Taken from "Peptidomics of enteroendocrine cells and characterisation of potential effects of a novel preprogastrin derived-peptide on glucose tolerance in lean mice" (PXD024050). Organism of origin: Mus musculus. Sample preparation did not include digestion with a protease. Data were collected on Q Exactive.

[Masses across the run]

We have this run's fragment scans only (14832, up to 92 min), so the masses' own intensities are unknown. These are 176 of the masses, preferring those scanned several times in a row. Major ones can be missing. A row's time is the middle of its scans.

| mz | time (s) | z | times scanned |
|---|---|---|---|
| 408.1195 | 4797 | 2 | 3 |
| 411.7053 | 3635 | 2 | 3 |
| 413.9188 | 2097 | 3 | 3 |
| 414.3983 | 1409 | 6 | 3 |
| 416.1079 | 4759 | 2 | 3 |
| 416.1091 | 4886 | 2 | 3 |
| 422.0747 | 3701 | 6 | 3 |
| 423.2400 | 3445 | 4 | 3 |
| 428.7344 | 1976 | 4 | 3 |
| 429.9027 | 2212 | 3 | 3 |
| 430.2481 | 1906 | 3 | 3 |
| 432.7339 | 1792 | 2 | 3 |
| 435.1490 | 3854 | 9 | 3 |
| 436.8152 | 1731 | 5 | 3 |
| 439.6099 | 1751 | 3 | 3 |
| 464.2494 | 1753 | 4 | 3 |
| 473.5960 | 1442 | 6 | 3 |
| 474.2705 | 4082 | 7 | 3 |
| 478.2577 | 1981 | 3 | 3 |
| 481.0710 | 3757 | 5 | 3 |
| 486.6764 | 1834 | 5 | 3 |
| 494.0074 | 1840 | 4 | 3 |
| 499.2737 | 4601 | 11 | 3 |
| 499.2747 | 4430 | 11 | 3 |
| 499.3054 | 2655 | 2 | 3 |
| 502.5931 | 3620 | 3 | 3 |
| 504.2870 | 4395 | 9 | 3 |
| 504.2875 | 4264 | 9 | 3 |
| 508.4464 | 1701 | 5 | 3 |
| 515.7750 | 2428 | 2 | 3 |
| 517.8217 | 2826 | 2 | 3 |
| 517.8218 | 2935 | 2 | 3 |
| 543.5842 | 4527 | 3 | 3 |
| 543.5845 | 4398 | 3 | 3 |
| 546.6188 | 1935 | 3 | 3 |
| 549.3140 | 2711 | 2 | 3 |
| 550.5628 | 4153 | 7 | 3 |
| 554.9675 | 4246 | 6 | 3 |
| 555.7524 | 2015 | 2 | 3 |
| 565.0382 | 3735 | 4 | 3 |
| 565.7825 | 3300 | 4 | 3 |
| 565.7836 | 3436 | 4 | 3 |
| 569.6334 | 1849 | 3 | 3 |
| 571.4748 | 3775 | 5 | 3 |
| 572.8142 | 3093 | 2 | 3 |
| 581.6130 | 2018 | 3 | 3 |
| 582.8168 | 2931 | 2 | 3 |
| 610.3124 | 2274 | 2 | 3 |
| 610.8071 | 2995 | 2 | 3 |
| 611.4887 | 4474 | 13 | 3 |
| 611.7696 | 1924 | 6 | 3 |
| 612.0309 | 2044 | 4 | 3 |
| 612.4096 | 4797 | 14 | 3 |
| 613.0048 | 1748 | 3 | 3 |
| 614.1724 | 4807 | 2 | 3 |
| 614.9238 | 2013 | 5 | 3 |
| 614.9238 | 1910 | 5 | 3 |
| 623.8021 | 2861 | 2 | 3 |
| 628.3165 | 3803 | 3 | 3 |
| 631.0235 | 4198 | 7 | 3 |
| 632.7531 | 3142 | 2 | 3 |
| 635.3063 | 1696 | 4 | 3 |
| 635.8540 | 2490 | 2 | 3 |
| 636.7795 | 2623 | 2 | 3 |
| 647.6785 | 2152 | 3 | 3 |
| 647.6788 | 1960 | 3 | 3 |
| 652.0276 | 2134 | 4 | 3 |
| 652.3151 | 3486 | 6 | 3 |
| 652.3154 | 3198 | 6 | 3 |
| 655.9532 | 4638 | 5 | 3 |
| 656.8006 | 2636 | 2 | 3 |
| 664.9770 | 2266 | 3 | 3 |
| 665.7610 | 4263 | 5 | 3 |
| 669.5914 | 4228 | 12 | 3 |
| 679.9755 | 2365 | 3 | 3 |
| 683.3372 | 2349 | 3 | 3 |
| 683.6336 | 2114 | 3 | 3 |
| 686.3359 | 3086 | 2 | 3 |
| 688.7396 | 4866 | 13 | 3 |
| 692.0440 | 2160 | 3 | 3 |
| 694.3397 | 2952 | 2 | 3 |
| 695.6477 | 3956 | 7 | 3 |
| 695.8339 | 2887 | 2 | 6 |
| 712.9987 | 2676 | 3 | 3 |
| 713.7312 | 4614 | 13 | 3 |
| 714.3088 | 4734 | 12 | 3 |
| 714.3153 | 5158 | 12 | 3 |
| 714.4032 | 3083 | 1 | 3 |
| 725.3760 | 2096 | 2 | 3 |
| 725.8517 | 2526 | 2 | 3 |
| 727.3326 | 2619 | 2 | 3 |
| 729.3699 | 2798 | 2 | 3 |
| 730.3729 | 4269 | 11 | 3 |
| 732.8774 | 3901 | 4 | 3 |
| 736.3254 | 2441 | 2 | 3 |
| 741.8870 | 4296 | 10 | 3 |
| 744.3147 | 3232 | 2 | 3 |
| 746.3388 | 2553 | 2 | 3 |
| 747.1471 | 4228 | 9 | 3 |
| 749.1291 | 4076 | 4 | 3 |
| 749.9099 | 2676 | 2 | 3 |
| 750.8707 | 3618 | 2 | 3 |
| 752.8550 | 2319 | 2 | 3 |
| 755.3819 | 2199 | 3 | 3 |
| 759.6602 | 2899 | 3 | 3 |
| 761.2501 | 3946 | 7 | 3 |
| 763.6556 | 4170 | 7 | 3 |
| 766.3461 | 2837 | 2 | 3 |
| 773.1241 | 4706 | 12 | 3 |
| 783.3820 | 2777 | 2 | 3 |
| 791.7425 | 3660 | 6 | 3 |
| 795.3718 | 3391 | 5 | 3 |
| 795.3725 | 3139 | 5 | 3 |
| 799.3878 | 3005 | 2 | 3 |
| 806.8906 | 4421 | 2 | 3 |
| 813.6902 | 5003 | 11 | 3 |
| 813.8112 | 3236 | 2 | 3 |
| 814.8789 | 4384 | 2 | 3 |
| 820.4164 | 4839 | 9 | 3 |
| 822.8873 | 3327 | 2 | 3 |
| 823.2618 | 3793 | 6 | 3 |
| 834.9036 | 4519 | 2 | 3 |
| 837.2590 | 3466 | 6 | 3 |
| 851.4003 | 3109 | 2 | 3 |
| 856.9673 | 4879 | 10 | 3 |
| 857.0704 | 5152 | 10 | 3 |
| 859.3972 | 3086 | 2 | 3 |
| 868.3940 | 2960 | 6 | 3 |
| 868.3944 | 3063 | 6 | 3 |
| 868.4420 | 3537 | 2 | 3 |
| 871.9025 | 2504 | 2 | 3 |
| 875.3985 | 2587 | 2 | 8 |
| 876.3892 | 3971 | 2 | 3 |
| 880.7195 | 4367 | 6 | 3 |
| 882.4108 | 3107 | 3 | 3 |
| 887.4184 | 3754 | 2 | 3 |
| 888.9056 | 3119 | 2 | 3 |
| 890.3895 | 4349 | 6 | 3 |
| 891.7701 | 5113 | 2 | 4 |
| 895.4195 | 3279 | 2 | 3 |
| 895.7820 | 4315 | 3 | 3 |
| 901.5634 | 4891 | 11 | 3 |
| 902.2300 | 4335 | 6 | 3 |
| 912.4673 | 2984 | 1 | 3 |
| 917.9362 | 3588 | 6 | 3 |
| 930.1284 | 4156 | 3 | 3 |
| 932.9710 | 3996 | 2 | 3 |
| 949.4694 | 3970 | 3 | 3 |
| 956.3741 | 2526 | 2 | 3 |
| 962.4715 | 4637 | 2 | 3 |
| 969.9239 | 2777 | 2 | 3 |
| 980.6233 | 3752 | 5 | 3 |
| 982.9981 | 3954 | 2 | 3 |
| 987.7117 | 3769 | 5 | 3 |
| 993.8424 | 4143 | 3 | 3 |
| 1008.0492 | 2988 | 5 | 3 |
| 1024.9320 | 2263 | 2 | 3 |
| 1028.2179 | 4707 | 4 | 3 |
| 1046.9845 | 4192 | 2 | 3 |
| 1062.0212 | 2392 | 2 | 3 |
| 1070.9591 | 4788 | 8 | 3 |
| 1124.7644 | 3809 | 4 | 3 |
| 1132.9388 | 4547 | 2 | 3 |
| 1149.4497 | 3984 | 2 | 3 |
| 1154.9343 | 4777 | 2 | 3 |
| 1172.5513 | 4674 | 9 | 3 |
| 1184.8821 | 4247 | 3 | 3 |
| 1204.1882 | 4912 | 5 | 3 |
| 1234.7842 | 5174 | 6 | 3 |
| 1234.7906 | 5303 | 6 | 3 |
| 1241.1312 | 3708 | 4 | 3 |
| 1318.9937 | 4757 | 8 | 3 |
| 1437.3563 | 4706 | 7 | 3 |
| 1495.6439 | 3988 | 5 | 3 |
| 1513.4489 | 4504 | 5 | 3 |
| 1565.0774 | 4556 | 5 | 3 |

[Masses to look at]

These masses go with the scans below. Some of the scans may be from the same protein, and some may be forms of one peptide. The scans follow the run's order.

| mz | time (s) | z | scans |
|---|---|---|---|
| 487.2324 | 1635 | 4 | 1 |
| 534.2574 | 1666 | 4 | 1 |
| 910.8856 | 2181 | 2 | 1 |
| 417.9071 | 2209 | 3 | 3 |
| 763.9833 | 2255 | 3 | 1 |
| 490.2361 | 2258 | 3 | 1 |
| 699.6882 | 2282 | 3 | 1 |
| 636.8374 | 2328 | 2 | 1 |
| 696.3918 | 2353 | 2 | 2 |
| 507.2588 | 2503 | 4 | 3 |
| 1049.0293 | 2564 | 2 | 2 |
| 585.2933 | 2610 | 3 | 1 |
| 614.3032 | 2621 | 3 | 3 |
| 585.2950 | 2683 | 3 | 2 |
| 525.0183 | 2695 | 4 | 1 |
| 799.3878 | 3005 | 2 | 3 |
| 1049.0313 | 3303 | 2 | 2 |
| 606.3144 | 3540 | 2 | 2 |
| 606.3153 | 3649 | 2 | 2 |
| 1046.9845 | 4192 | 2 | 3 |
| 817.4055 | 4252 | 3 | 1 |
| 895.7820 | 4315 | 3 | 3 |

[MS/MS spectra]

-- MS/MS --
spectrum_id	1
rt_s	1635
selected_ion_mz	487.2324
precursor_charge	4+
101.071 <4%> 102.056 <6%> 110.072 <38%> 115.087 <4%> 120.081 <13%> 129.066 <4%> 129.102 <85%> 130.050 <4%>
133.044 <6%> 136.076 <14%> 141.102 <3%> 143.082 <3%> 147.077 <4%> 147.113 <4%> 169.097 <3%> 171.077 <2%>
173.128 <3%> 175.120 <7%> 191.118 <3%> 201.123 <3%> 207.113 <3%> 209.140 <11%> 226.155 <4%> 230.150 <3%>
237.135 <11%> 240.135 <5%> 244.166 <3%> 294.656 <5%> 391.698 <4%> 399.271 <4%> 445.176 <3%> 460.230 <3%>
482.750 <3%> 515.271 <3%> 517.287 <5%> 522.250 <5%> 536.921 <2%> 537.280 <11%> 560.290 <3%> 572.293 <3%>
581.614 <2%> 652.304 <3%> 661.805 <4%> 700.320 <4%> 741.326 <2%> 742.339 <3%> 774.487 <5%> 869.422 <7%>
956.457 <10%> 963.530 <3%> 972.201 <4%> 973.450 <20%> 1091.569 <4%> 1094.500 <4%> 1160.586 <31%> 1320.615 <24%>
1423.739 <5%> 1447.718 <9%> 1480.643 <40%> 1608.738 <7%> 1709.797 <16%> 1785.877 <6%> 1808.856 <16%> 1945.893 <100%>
Ions assigned:
y12 1480.643
immonium H 110.072
y10 1160.586
y11 1320.615
y14 1709.797
y15 1808.856
a2 209.140
b2 237.135
y9++ 537.280
y13 1608.738
immonium C(cam) 133.044
immonium E 102.056
y4++ 294.656
y5-NH3 700.320
y11-NH3++ 652.304
y13+++ 536.921
Proposed peptides:
#1 HVTKC[Carbamidomethyl]C[Carbamidomethyl]SGSLVERRPC[Carbamidomethyl], 99%
Source protein: Albumin (Alb, P07724)

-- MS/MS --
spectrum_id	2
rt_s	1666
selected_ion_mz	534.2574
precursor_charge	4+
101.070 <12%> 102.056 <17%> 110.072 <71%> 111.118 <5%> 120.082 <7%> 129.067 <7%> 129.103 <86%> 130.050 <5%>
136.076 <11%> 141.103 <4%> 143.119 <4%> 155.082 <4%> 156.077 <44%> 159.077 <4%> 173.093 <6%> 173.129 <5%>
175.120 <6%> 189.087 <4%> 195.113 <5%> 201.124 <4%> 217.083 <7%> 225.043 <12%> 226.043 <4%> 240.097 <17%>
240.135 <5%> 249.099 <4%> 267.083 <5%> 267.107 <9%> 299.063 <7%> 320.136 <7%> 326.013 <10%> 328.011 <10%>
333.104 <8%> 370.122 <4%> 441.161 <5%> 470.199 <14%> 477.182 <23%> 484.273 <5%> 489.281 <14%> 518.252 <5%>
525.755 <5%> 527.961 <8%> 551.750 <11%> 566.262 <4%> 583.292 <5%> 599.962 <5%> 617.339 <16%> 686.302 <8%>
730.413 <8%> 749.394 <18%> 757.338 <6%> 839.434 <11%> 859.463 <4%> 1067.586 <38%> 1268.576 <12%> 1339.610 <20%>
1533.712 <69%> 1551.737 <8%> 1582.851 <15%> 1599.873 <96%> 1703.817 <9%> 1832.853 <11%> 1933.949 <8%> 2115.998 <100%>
Ions assigned:
immonium H 110.072
b13-H2O 1533.712
y1 156.077
y11 1339.610
a1 102.056
y4 470.199
immonium Q 101.070
y10 1268.576
immonium Y 136.076
b16-H2O 1832.853
b15-H2O 1703.817
y2-NH3 267.107
y16 1933.949
b13 1551.737
b3-H2O 320.136
a2 173.093
y5 583.292
y9++ 566.262
Proposed peptides:
#1 EAHKSEIAHRYNDLGEQH, 90%
Source protein: Albumin (Alb, P07724)

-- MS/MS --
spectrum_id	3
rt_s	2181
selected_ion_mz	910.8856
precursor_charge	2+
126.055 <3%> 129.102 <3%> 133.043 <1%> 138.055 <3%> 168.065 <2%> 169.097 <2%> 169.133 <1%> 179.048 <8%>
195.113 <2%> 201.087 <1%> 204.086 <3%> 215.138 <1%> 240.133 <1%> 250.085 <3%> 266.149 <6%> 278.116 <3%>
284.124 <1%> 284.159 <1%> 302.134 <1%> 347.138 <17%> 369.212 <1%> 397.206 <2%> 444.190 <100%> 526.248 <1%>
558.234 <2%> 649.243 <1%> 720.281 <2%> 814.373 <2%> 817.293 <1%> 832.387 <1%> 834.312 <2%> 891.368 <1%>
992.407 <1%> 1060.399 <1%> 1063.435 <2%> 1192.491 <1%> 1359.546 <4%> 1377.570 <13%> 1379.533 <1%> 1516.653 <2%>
Ions assigned:
y4 444.190
y3 347.138
b12 1377.570
y1 179.048
internal PPA 266.149
y2 250.085
internal PA 169.097
y5 558.234
internal PP 195.113
b7-H2O 814.373
b4-H2O 397.206
b7 832.387
b3-H2O 284.124
b3 302.134
b10 1192.491
immonium C(cam) 133.043
b5-H2O 526.248
internal TL 215.138
b2 201.087
b8 992.407
Proposed peptides:
#1 EATLEKC[Carbamidomethyl]C[Carbamidomethyl]AEANPPAC[Carbamidomethyl], 99%
Source protein: Albumin (Alb, P07724)

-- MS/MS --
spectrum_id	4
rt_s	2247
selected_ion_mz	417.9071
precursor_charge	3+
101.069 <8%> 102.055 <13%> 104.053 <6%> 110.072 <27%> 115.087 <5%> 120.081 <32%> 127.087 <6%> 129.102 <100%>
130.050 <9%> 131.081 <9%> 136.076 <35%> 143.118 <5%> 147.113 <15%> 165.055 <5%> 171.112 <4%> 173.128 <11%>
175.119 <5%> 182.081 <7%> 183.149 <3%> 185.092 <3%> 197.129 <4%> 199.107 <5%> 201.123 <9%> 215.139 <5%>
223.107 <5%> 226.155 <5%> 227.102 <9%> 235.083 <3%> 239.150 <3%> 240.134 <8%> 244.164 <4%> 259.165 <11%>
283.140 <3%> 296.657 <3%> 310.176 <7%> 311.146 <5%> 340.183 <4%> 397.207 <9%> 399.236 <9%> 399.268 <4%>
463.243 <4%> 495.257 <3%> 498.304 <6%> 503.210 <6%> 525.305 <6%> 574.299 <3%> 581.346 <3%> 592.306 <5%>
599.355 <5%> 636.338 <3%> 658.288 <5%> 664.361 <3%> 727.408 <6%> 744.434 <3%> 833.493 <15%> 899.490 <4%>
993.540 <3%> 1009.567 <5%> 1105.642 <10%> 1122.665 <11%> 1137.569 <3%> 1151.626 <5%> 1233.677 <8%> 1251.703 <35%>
Ions assigned:
y1-H2O 129.102
immonium Y 136.076
precursor 1251.703
y1 147.113
a1 102.055
y9 1122.665
y9-NH3 1105.642
y3 397.207
b2-H2O 240.134
y2 310.176
b6 727.408
y4 525.305
y3++ 199.107
Proposed peptides:
#1 EKKNNLKSYK, 90%

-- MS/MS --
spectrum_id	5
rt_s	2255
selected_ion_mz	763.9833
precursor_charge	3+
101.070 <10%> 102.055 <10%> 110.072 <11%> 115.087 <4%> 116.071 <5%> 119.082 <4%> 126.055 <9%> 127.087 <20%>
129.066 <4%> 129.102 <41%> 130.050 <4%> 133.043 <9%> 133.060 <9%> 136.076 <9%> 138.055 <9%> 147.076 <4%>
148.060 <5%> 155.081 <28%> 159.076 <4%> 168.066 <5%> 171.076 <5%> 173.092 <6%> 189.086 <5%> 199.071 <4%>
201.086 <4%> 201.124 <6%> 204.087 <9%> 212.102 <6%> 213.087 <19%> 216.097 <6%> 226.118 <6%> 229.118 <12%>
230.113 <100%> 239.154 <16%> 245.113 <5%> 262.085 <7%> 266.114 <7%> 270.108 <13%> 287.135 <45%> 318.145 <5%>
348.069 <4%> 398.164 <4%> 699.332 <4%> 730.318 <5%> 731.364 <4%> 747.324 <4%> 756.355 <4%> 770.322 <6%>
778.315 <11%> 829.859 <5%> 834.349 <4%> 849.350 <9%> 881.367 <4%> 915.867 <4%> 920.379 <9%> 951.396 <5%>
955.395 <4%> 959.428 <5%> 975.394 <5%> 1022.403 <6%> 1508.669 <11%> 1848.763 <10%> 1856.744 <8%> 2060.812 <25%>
Ions assigned:
y2 230.113
y3 287.135
internal GP 155.081
b18 2060.812
internal GP-CO 127.087
y2-NH3 213.087
y3-NH3 270.108
b2 229.118
b6 778.315
immonium E 102.055
immonium C(cam) 133.043
b7 849.350
y1 133.060
b8 920.379
b16-H2O 1856.744
internal TC[Carbamidomethyl] 262.085
y2-H2O 212.102
b13++ 770.322
b18-NH3++ 1022.403
a2 201.124
internal ST 189.086
internal ST-H2O 171.076
y4-H2O 398.164
Proposed peptides:
#1 LDTC[Carbamidomethyl]C[Carbamidomethyl]KAADKDTC[Carbamidomethyl]FSTEGPN, 90%
Source protein: Albumin (Alb, P07724)

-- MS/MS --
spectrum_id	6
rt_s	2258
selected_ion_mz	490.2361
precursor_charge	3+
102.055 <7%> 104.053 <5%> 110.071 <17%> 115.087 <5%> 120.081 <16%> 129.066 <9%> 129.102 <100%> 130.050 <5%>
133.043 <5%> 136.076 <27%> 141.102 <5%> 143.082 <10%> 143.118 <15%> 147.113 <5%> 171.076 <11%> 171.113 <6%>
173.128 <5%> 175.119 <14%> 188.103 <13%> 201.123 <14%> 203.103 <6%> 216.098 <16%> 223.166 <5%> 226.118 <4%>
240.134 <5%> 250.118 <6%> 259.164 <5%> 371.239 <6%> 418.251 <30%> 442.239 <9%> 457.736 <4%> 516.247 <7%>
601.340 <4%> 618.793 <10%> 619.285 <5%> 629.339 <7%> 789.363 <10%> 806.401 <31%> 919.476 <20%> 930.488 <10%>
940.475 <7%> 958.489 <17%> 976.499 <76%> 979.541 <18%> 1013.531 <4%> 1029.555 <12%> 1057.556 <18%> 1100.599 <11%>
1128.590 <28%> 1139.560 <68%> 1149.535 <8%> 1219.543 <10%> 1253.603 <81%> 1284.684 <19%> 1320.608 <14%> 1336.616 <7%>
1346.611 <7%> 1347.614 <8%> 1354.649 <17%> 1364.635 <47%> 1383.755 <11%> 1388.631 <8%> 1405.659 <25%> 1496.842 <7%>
Ions assigned:
y10 1253.603
y8 976.499
y9 1139.560
y3 418.251
immonium Y 136.076
y7 919.476
y8-H2O 958.489
y11 1354.649
b2 216.098
internal GI-CO 143.118
y1 175.119
a2 188.103
y10-NH3++ 618.793
y6-NH3 789.363
y5-NH3 629.339
y4-NH3 516.247
internal GI 171.113
immonium C(cam) 133.043
Proposed peptides:
#1 NTNYGIC[Carbamidomethyl]LDSRR, 99%
Source protein: Colipase (Clps, Q9CQC2)

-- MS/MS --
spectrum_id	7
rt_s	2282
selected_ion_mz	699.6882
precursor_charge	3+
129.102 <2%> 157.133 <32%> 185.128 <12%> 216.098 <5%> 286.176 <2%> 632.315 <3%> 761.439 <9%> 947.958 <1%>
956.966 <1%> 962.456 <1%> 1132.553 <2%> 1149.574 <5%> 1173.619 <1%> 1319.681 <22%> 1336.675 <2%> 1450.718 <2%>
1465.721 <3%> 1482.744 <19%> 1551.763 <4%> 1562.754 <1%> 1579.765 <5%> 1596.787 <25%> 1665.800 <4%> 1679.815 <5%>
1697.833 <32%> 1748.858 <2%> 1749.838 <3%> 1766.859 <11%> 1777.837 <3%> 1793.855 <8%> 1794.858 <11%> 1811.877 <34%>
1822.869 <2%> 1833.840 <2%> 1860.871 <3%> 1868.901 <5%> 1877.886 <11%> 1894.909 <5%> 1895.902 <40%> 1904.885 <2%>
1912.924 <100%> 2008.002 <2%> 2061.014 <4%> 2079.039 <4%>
Ions assigned:
y16 1912.924
y16-NH3 1895.902
y15 1811.877
y14 1697.833
a2 157.133
y13 1596.787
y11 1319.681
y12 1482.744
b2 185.128
y15-NH3 1794.858
y6 761.439
y15-H2O 1793.855
y16-H2O 1894.909
y14-H2O 1679.815
internal TN 216.098
y9 1149.574
y12-NH3 1465.721
b16 1822.869
b3 286.176
y17-H2O 2008.002
y9-NH3 1132.553
y16-H2O++ 947.958
y16++ 956.966
Proposed peptides:
#1 AITNTNYGIC[Carbamidomethyl]LDSRRSKQ, 99%
Source protein: Colipase (Clps, Q9CQC2)

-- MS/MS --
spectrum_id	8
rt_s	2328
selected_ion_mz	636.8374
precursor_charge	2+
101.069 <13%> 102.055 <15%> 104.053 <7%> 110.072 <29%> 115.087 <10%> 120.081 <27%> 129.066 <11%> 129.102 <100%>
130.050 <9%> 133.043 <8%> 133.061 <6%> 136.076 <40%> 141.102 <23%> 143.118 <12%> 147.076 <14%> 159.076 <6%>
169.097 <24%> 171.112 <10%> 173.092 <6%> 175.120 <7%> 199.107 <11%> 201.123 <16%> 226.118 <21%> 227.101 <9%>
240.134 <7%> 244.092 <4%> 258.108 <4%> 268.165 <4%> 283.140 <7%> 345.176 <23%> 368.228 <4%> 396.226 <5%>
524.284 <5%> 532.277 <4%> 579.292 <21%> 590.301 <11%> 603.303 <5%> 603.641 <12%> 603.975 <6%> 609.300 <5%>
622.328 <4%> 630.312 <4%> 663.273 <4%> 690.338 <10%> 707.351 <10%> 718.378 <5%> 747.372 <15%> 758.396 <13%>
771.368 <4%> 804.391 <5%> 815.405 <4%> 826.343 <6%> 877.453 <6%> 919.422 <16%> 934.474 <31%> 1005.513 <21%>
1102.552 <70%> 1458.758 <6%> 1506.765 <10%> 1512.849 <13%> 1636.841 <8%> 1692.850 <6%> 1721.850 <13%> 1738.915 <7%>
Ions assigned:
y11 1102.552
y9 934.474
immonium H 110.072
y3 345.176
y10 1005.513
internal PAG 226.118
y5 579.292
y1-H2O 102.055
a2 143.118
b2 171.112
y6 707.351
internal PAGG 283.140
y8 877.453
b5 396.226
internal PAGGIQ 524.284
a5 368.228
b3 268.165
Proposed peptides:
#1 GLPAGGIQPHPQT, 99%
Source protein: CD2-associated protein (Cd2ap, Q9JLQ0)

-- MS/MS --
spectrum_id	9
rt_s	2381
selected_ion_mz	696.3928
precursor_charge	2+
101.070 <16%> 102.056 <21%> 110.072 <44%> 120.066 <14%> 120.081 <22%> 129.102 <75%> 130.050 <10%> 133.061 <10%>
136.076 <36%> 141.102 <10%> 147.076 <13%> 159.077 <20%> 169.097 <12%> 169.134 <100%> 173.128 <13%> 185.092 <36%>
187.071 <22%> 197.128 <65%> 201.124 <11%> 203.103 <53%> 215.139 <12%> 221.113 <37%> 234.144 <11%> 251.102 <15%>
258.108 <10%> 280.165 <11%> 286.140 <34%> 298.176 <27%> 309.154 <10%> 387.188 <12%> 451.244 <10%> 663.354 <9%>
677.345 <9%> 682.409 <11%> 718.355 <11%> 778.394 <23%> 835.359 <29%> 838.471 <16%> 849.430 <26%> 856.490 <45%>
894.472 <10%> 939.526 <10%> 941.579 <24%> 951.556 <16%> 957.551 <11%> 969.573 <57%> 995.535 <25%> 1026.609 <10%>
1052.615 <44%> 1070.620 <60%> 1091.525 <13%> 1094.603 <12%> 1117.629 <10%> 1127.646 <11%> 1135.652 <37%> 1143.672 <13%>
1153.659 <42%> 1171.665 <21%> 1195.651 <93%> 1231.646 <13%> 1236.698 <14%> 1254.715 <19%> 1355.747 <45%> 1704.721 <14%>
Ions assigned:
a2 169.134
y11 1195.651
b2 197.128
b10 1070.620
b9 969.573
y2-H2O 203.103
b8 856.490
b10-H2O 1052.615
b11-H2O 1153.659
y2 221.113
b3 298.176
y9 995.535
a9 941.579
b11 1171.665
y1-H2O 102.056
b12-H2O 1254.715
b9-H2O 951.556
b8-H2O 838.471
y1 120.066
a11 1143.672
internal VT-CO 173.128
internal TI 215.139
y10 1094.603
internal VT 201.124
b3-H2O 280.165
Proposed peptides:
#1 PVTVTRTTITTTT, 99%
Source protein: Myeloid-associated differentiation marker (Myadm, O35682)

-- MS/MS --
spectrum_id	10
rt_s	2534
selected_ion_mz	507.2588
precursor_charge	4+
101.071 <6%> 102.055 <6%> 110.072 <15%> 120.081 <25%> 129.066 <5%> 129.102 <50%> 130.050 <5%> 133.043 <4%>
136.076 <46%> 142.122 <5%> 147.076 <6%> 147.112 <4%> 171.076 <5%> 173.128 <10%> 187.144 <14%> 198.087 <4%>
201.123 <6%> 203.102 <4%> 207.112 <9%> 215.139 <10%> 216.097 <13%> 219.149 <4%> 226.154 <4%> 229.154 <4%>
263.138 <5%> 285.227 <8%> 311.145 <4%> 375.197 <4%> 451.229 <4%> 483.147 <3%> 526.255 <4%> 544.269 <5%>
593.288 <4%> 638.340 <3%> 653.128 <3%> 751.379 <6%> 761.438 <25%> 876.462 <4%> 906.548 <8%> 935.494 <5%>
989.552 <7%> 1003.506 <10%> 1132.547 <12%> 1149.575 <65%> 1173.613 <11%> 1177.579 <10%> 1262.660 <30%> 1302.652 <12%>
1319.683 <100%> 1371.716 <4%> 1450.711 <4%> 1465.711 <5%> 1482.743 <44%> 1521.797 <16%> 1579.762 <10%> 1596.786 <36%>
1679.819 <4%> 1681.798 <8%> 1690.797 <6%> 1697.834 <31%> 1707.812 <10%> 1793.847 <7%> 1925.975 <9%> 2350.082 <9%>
Relative to scan 7, the neutral mass is about 71.04 Da lighter. The peaks in common include that scan's y6, y9, y11, y12, y13 and y14. Shifted by that mass: that scan's b3 to 215.139 (b2 here).
Ions assigned:
y11 1319.683
y9 1149.575
immonium Y 136.076
y12 1482.743
y13 1596.786
y14 1697.834
y10 1262.660
y6 761.438
a2 187.144
internal TN 216.097
b10-H2O 1132.547
y11-NH3 1302.652
y13-NH3 1579.762
b2 215.139
y8 989.552
immonium Q 101.071
y1 147.076
y1-H2O 129.066
b5 544.269
y1-NH3 130.050
y12-NH3 1465.711
y14-H2O 1679.819
immonium C(cam) 133.043
internal TN-H2O 198.087
b5-H2O 526.255
y7 876.462
Proposed peptides:
#1 ITNTNYGIC[Carbamidomethyl]LDSRRSKQ, 99%
Source protein: Colipase (Clps, Q9CQC2)

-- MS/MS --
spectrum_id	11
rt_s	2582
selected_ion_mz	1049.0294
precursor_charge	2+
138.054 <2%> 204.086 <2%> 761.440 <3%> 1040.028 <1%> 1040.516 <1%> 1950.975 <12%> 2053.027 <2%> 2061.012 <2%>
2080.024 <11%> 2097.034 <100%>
Ions assigned:
b17 1950.975
y6 761.440
precursor-NH3++ 1040.516
precursor-H2O++ 1040.028
Proposed peptides:
#1 AITNTNYGIC[Carbamidomethyl]LDSRRSKQ, 60%
Source protein: Colipase (Clps, Q9CQC2), if the peptide is right

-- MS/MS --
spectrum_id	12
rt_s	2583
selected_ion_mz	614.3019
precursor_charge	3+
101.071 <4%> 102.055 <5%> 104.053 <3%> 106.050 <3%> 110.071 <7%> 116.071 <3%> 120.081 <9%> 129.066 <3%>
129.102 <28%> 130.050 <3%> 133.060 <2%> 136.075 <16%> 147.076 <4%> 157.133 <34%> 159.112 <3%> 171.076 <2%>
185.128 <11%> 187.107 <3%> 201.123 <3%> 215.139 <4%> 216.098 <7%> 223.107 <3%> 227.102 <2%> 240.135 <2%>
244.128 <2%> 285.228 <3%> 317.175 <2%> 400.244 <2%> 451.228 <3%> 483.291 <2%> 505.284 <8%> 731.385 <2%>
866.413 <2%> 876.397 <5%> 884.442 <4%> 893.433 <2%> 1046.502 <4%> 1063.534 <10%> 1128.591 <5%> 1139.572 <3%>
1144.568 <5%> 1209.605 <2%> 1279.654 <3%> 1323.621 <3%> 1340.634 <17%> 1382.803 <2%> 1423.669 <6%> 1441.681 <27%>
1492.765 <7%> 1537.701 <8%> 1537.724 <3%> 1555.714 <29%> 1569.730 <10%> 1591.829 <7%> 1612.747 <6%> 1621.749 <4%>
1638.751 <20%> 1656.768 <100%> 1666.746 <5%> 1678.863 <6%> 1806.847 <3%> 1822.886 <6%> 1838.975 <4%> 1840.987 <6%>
Relative to scan 7, this peptide measures about 256.16 Da lighter. Shared peaks include that scan's b2. Shifted by that mass: that scan's y6 to 505.284 (y4 here), y9 to 893.433 (y7 here), y11 to 1063.534 (y9 here), y13 to 1340.634 (y11 here), y14 to 1441.681 (y12 here).
Ions assigned:
y14 1656.768
a2 157.133
y13 1555.714
y12 1441.681
y14-H2O 1638.751
y11 1340.634
immonium Y 136.075
b2 185.128
y9 1063.534
y4 505.284
internal TN 216.098
b13 1423.669
y7-NH3 876.397
y9-NH3 1046.502
internal IT 215.139
y13-H2O 1537.724
y11-NH3 1323.621
y1 106.050
y7 893.433
y3-H2O 400.244
Proposed peptides:
#1 AITNTNYGIC[Carbamidomethyl]LDSRRS, 99%
Source protein: Colipase (Clps, Q9CQC2)

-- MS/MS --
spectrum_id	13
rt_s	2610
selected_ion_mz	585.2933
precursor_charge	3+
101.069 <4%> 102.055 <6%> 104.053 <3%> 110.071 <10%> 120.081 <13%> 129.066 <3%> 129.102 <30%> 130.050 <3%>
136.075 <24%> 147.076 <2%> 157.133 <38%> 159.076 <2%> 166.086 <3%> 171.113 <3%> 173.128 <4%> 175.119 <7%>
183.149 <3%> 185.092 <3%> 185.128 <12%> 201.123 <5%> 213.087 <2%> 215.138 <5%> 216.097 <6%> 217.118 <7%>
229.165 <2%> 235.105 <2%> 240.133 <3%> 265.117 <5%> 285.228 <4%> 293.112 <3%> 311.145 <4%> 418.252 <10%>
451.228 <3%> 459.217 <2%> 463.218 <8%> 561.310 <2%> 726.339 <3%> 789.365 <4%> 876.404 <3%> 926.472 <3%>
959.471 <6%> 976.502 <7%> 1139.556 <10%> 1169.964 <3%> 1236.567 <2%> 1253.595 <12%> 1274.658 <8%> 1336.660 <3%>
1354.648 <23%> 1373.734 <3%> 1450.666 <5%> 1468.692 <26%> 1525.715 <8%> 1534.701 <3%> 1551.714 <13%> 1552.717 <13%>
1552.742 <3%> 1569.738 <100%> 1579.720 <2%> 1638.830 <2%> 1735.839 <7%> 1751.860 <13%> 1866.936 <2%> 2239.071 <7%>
Against scan 12, this peptide measures about 87.03 Da lighter. Shared peaks include scan 12's b2. Shifted by that mass: scan 12's y4 to 418.252 (y3 here), y9 to 976.502 (y8 here), y11 to 1253.595 (y10 here), y12 to 1354.648 (y11 here), y13 to 1468.692 (y12 here).
Ions assigned:
y13 1569.738
a2 157.133
y12 1468.692
immonium Y 136.075
y11 1354.648
y13-NH3 1552.717
y13-H2O 1551.714
b2 185.128
y10 1253.595
y9 1139.556
y3 418.252
y8 976.502
y1 175.119
internal TN 216.097
y8-NH3 959.471
y12-H2O 1450.666
internal IT 215.138
y6-NH3 789.365
internal GI 171.113
y12-NH3++ 726.339
y10-NH3 1236.567
Proposed peptides:
#1 AITNTNYGIC[Carbamidomethyl]LDSRR, 99%
Source protein: Colipase (Clps, Q9CQC2)

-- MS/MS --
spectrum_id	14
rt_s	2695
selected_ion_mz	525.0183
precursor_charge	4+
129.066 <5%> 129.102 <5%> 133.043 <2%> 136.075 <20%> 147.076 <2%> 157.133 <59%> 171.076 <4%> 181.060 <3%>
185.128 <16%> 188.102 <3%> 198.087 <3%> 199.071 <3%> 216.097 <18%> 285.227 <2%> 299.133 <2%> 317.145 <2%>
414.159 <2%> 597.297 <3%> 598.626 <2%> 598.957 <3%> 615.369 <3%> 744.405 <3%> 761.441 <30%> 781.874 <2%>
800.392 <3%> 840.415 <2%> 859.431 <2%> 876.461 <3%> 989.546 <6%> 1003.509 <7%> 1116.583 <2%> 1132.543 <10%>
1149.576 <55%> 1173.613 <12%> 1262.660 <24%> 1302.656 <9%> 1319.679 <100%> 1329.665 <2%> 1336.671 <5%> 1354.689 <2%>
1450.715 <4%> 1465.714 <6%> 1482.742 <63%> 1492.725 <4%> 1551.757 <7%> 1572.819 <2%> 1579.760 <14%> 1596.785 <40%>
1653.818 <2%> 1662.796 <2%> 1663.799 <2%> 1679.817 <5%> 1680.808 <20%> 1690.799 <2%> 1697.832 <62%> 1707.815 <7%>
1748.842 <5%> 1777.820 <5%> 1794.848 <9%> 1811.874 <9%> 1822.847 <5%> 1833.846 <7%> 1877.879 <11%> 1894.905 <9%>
Same neutral mass as scan 7, in a different charge state, but 7 min later. The peaks in common include that scan's b2, y6, y9, y11, y12, y13, y14 and y15.
Ions assigned:
y11 1319.679
y12 1482.742
y14 1697.832
a2 157.133
y9 1149.576
y13 1596.785
y6 761.441
y10 1262.660
immonium Y 136.075
y14-NH3 1680.808
internal TN 216.097
b2 185.128
b14 1579.760
y9-NH3 1132.543
y11-NH3 1302.656
y15-NH3 1794.848
y16-H2O 1894.905
y15 1811.874
a14 1551.757
y12-NH3 1465.714
y8 989.546
y14-H2O 1679.817
y1-H2O 129.066
b6-H2O 597.297
internal TN-H2O 198.087
y6-NH3 744.405
y7 876.461
internal TN-CO 188.102
internal TNT 317.145
y1 147.076
internal TNT-H2O 299.133
y7-NH3 859.431
y14-H2O++ 840.415
immonium C(cam) 133.043
Proposed peptides:
#1 AITNTNYGIC[Carbamidomethyl]LDSRRSKQ, 99%
Source protein: Colipase (Clps, Q9CQC2)

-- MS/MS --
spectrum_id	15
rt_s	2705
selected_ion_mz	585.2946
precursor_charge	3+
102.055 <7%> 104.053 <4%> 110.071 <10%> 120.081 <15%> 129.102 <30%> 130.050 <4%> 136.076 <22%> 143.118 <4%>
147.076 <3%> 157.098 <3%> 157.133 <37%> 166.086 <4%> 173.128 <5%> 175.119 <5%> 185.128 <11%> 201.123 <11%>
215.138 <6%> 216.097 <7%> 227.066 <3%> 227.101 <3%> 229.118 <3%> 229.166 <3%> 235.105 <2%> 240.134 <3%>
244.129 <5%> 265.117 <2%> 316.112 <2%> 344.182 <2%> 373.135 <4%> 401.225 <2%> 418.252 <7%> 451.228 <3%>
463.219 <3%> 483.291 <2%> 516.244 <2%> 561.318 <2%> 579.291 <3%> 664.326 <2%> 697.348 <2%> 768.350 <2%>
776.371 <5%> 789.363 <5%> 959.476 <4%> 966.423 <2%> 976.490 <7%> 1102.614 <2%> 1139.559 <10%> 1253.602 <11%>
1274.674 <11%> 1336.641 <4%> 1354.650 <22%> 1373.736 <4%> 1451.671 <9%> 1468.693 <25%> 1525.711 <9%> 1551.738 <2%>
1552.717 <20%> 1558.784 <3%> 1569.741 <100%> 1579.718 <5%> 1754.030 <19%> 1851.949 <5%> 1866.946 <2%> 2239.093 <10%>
Same precursor as scan 13, but 2 min later. Recurring here: scan 13's y1, y3, y8, y9, y10, y11, y12 and y13.
Ions assigned:
y13 1569.741
a2 157.133
y12 1468.693
y11 1354.650
immonium Y 136.076
y13-NH3 1552.717
y10 1253.602
b2 185.128
internal LD-CO 201.123
y9 1139.559
y12-NH3 1451.671
y8 976.490
y3 418.252
internal TN 216.097
internal IT 215.138
y1 175.119
y6-NH3 789.363
y13-H2O++ 776.371
y8-NH3 959.476
precursor-H2O+++ 579.291
internal LD 229.118
y3-NH3 401.225
y13-H2O 1551.738
Proposed peptides:
#1 AITNTNYGIC[Carbamidomethyl]LDSRR, 99%
Source protein: Colipase (Clps, Q9CQC2)

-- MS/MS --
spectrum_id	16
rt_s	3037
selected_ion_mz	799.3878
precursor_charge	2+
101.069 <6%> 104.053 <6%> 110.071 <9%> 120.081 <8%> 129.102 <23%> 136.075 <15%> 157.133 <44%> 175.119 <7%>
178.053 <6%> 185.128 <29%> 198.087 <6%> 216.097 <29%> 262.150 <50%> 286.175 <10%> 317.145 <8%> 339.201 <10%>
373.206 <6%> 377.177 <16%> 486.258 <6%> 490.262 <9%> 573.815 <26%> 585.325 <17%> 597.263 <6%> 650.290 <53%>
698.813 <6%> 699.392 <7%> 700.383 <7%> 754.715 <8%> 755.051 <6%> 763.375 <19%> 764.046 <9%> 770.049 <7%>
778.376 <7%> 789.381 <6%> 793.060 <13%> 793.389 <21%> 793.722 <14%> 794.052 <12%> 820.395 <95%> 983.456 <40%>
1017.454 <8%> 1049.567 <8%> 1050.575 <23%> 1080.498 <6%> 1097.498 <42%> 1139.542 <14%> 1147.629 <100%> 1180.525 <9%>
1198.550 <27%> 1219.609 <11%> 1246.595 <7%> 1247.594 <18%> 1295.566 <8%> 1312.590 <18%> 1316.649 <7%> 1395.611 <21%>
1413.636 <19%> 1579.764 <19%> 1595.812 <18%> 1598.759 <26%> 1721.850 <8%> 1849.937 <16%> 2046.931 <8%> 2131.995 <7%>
Compared with scan 13, the neutral mass is about 156.10 Da lighter. Shared peaks include scan 13's b2 and y1. Shifted by that mass: scan 13's y3 to 262.150 (y2 here), y8 to 820.395 (y7 here), y9 to 983.456 (y8 here), y10 to 1097.498 (y9 here), y11 to 1198.550 (y10 here).
Ions assigned:
y7 820.395
y5 650.290
y2 262.150
a2 157.133
y9 1097.498
y8 983.456
b2 185.128
internal TN 216.097
y10 1198.550
y6 763.375
y12 1413.636
y11 1312.590
y3 377.177
immonium Y 136.075
b3 286.175
y4 490.262
internal TNT 317.145
y11-NH3 1295.566
b7 778.376
y1 175.119
y12-NH3++ 698.813
internal TN-H2O 198.087
Proposed peptides:
#1 AITNTNYGIC[Carbamidomethyl]LDSR, 99%
Source protein: Colipase (Clps, Q9CQC2)

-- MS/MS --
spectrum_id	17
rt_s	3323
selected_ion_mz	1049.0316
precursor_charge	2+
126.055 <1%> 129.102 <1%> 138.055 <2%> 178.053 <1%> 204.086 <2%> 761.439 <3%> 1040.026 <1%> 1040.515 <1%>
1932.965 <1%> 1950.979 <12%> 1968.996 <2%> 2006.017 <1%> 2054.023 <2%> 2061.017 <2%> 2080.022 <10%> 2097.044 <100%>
Ions assigned:
precursor 2097.044
b17 1950.979
y6 761.439
precursor-NH3++ 1040.515
precursor-H2O++ 1040.026
b17-H2O 1932.965
Proposed peptides:
#1 AITNTNYGIC[Carbamidomethyl]LDSRRSKQ, 60%
Source protein: Colipase (Clps, Q9CQC2), if the peptide is right

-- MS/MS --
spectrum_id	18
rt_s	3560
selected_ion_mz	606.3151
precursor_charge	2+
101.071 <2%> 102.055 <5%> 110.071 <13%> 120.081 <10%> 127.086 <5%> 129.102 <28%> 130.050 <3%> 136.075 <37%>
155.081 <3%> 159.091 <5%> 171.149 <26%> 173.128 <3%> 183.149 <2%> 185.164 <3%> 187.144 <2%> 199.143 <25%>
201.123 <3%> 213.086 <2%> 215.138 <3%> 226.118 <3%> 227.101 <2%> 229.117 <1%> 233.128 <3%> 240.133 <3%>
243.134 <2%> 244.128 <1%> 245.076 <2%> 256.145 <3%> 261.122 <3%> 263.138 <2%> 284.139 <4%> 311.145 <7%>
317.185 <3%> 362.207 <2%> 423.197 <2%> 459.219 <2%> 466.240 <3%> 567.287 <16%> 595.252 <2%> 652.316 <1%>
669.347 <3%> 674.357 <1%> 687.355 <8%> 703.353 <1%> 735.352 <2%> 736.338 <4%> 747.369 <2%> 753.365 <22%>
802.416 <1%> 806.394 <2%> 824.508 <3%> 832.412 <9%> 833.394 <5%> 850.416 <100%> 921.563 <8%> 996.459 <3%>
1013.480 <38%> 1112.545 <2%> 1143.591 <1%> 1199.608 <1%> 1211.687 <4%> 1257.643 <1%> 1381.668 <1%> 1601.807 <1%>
Ions assigned:
y6 850.416
y7 1013.480
immonium Y 136.075
a2 171.149
b2 199.143
y5 753.365
y4 567.287
y6-H2O 832.412
immonium W 159.091
y6-NH3 833.394
internal PW 284.139
y5-NH3 736.338
internal YP-CO 233.128
internal PW-CO 256.145
y7-NH3 996.459
internal YP 261.122
y3 466.240
internal PWTQR 669.347
immonium Q 101.071
internal VY 263.138
y8 1112.545
y5-H2O 735.352
b3 362.207
Proposed peptides:
#1 VVYPWTQRY, 98%
Source protein: Beta-globin (Hbbt1, A8DUK2) (or a close relative)

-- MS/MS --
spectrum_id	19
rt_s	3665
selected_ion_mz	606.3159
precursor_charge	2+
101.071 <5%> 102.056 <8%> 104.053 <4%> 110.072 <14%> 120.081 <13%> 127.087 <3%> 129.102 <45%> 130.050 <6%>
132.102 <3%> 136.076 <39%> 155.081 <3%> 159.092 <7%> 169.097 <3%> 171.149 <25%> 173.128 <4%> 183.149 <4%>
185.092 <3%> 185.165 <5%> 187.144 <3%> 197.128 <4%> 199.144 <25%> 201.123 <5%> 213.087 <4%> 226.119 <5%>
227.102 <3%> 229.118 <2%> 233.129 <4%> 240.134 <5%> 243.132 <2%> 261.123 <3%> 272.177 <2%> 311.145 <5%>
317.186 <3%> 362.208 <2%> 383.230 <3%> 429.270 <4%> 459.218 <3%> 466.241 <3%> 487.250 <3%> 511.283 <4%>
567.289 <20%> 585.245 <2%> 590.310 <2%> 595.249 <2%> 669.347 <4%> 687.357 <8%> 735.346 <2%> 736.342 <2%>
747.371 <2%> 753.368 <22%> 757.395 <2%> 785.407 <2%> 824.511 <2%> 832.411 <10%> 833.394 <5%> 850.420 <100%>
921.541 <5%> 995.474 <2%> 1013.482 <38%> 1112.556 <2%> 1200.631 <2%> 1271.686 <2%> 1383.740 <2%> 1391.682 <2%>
Same precursor as scan 18, but 2 min later. Recurring here: that scan's b2, b3, y3, y4, y5, y6, y7 and y8.
Ions assigned:
y6 850.420
immonium Y 136.076
y7 1013.482
b2 199.144
a2 171.149
y5 753.368
y4 567.289
y6-H2O 832.411
immonium W 159.092
y6-NH3 833.394
immonium Q 101.071
internal PWTQR 669.347
internal YP-CO 233.129
y3 466.241
internal YP 261.123
y5-NH3 736.342
y7-H2O 995.474
y8 1112.556
b3 362.208
Proposed peptides:
#1 VVYPWTQRY, 98%
Source protein: Beta-globin (Hbbt1, A8DUK2) (or a close relative)

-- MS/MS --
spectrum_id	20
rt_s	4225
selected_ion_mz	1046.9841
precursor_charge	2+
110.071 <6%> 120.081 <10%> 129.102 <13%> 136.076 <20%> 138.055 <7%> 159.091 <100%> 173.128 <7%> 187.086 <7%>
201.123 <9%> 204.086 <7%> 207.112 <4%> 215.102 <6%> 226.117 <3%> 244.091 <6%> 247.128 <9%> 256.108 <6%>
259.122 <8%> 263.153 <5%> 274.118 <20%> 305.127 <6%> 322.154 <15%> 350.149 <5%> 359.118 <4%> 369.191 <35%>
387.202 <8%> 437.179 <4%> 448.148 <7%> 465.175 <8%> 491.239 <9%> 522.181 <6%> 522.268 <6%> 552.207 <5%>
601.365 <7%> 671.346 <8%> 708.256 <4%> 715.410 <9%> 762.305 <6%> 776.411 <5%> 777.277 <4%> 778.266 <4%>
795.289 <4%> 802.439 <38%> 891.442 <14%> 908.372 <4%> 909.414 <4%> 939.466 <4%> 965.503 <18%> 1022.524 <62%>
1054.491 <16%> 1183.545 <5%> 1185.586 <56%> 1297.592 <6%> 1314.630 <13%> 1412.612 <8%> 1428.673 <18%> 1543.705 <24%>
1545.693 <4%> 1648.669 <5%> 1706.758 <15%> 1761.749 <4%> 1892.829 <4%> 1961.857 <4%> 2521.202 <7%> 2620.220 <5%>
Ions assigned:
immonium W 159.091
y9 1022.524
y10 1185.586
y7 802.439
b3-H2O 369.191
y13 1543.705
internal SW 274.118
immonium Y 136.076
y8 965.503
y12 1428.673
internal WY-CO 322.154
y14 1706.758
y11 1314.630
b2 201.123
y6 715.410
y2 247.128
b3 387.202
internal WYD 465.175
y5 601.365
a2 173.128
internal YDNE 522.181
internal SW-H2O 256.108
y11-NH3 1297.592
internal VD 215.102
internal NE 244.091
b6-NH3 762.305
internal SWYD 552.207
internal WY 350.149
internal DNE 359.118
b16 1961.857
b7 908.372
internal SWY 437.179
y15 1892.829
Proposed peptides:
#1 ISWYDNEYGYSNRVVDL, 99%
Source protein: Glyceraldehyde-3-phosphate dehydrogenase (Gapdh, P16858)

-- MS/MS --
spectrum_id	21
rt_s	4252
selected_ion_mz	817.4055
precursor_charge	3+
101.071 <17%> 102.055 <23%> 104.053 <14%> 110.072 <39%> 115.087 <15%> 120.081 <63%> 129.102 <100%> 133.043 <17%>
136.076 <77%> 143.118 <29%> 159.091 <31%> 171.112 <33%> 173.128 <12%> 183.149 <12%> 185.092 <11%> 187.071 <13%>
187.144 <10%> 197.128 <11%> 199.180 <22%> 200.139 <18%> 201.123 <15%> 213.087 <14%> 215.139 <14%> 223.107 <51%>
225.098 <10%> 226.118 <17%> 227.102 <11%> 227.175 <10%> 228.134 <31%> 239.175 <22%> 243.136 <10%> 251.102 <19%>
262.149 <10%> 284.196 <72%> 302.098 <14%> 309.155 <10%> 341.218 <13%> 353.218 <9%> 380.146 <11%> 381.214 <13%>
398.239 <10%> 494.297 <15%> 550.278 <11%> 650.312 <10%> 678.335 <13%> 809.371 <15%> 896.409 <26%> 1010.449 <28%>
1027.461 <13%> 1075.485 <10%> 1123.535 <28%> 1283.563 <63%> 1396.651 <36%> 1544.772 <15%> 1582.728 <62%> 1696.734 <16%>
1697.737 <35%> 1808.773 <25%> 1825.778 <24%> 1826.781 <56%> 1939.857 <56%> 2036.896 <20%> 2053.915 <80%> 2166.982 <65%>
Ions assigned:
y17 2053.915
b3 284.196
y18 2166.982
y10 1283.563
y13 1582.728
y15 1826.781
y16 1939.857
y11 1396.651
y14 1697.737
b2 171.112
internal IN 228.134
a2 143.118
y8 1010.449
y9 1123.535
y7 896.409
y15-H2O 1808.773
immonium E 102.055
internal LI-CO 199.180
y17-NH3 2036.896
internal IN-CO 200.139
immonium Q 101.071
immonium C(cam) 133.043
b5-NH3 494.297
y6 809.371
immonium M 104.053
internal EDG 302.098
internal IIN 341.218
y5 678.335
y17++ 1027.461
internal GE 187.071
y4 550.278
internal LI 227.175
y2 262.149
y18-NH3++ 1075.485
Proposed peptides:
#1 GLIINLEDGEIC[Carbamidomethyl]LNSMQC[Carbamidomethyl]KSR, 90%
Source protein: Colipase (Clps, Q9CQC2)

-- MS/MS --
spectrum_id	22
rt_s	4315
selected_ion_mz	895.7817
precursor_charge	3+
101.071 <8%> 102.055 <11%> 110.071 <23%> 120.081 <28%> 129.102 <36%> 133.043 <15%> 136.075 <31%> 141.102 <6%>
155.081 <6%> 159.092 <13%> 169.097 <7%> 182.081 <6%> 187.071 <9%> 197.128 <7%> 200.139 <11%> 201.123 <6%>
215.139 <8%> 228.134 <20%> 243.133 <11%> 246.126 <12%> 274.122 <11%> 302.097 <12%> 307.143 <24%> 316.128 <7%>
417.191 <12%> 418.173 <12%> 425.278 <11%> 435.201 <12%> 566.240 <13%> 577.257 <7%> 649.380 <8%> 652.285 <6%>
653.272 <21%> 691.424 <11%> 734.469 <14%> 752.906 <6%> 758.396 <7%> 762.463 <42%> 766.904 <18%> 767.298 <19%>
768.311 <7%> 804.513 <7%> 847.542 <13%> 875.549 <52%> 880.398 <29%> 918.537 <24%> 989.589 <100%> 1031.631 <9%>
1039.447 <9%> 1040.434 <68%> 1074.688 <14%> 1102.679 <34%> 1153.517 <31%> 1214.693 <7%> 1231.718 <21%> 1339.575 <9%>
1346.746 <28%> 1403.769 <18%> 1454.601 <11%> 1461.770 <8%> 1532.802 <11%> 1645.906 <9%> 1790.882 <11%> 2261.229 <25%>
Ions assigned:
b10 989.589
y8 1040.434
b9 875.549
b8 762.463
y1-H2O 129.102
b11 1102.679
y9 1153.517
y7 880.398
b13 1346.746
y2 307.143
y5 653.272
b12 1231.718
internal IN 228.134
b14 1403.769
b15++ 766.904
immonium C(cam) 133.043
a8 734.469
y4 566.240
y3-NH3 418.173
internal EDG 302.097
y3 435.201
y3-H2O 417.191
internal IC[Carbamidomethyl]-CO 246.126
internal IC[Carbamidomethyl] 274.122
y12 1454.601
b15 1532.802
immonium E 102.055
internal IN-CO 200.139
internal LE 243.133
b16 1645.906
y11 1339.575
internal GE 187.071
b7 649.380
internal LE-CO 215.139
immonium Q 101.071
y9++ 577.257
b12-NH3 1214.693
b15-NH3++ 758.396
b2 169.097
internal PG 155.081
a2 141.102
Proposed peptides:
#1 APGPRGLIINLEDGEIC[Carbamidomethyl]LNSMQC[Carbamidomethyl]K, 90%
Source protein: Colipase (Clps, Q9CQC2)

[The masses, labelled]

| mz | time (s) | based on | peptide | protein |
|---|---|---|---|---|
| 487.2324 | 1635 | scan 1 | HVTKC[Carbamidomethyl]C[Carbamidomethyl]SGSLVERRPC[Carbamidomethyl] | Alb |
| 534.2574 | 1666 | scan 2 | EAHKSEIAHRYNDLGEQH | Alb |
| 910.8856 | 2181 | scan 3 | EATLEKC[Carbamidomethyl]C[Carbamidomethyl]AEANPPAC[Carbamidomethyl] | Alb |
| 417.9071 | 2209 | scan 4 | EKKNNLKSYK | - |
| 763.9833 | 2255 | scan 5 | LDTC[Carbamidomethyl]C[Carbamidomethyl]KAADKDTC[Carbamidomethyl]FSTEGPN | Alb |
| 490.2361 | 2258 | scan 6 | NTNYGIC[Carbamidomethyl]LDSRR | Clps |
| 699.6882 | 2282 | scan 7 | AITNTNYGIC[Carbamidomethyl]LDSRRSKQ | Clps |
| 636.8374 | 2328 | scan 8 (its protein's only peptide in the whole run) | GLPAGGIQPHPQT | Cd2ap (rests on one peptide) |
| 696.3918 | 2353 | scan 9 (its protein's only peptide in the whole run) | PVTVTRTTITTTT | Myadm (rests on one peptide) |
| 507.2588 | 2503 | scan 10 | ITNTNYGIC[Carbamidomethyl]LDSRRSKQ | Clps |
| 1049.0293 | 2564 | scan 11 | AITNTNYGIC[Carbamidomethyl]LDSRRSKQ (uncertain) | Clps, if the peptide is right |
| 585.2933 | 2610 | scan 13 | AITNTNYGIC[Carbamidomethyl]LDSRR | Clps |
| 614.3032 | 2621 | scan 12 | AITNTNYGIC[Carbamidomethyl]LDSRRS | Clps |
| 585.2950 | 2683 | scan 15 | AITNTNYGIC[Carbamidomethyl]LDSRR | Clps |
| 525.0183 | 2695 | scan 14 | AITNTNYGIC[Carbamidomethyl]LDSRRSKQ | Clps |
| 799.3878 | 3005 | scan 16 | AITNTNYGIC[Carbamidomethyl]LDSR | Clps |
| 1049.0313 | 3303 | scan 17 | AITNTNYGIC[Carbamidomethyl]LDSRRSKQ (uncertain) | Clps, if the peptide is right |
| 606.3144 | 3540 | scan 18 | VVYPWTQRY | Hbbt1 (or a close relative) |
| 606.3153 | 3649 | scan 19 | VVYPWTQRY | Hbbt1 (or a close relative) |
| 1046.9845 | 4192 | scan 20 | ISWYDNEYGYSNRVVDL | Gapdh |
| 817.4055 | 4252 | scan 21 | GLIINLEDGEIC[Carbamidomethyl]LNSMQC[Carbamidomethyl]KSR | Clps |
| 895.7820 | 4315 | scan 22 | APGPRGLIINLEDGEIC[Carbamidomethyl]LNSMQC[Carbamidomethyl]K | Clps |

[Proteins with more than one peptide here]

- Scans 1, 2, 3 and 5: 4 peptides of Albumin (Alb, P07724). These scans cover residues 25-42, 378-393, 496-511 and 579-598 of its 608 residues.
- Scans 6, 7, 10, 12, 13, 14, 15, 16, 21 and 22: 8 peptides of Colipase (Clps, Q9CQC2). These scans cover residues 19-44 and 96-113 of its 113 residues. Scans 11 and 17 may belong here too.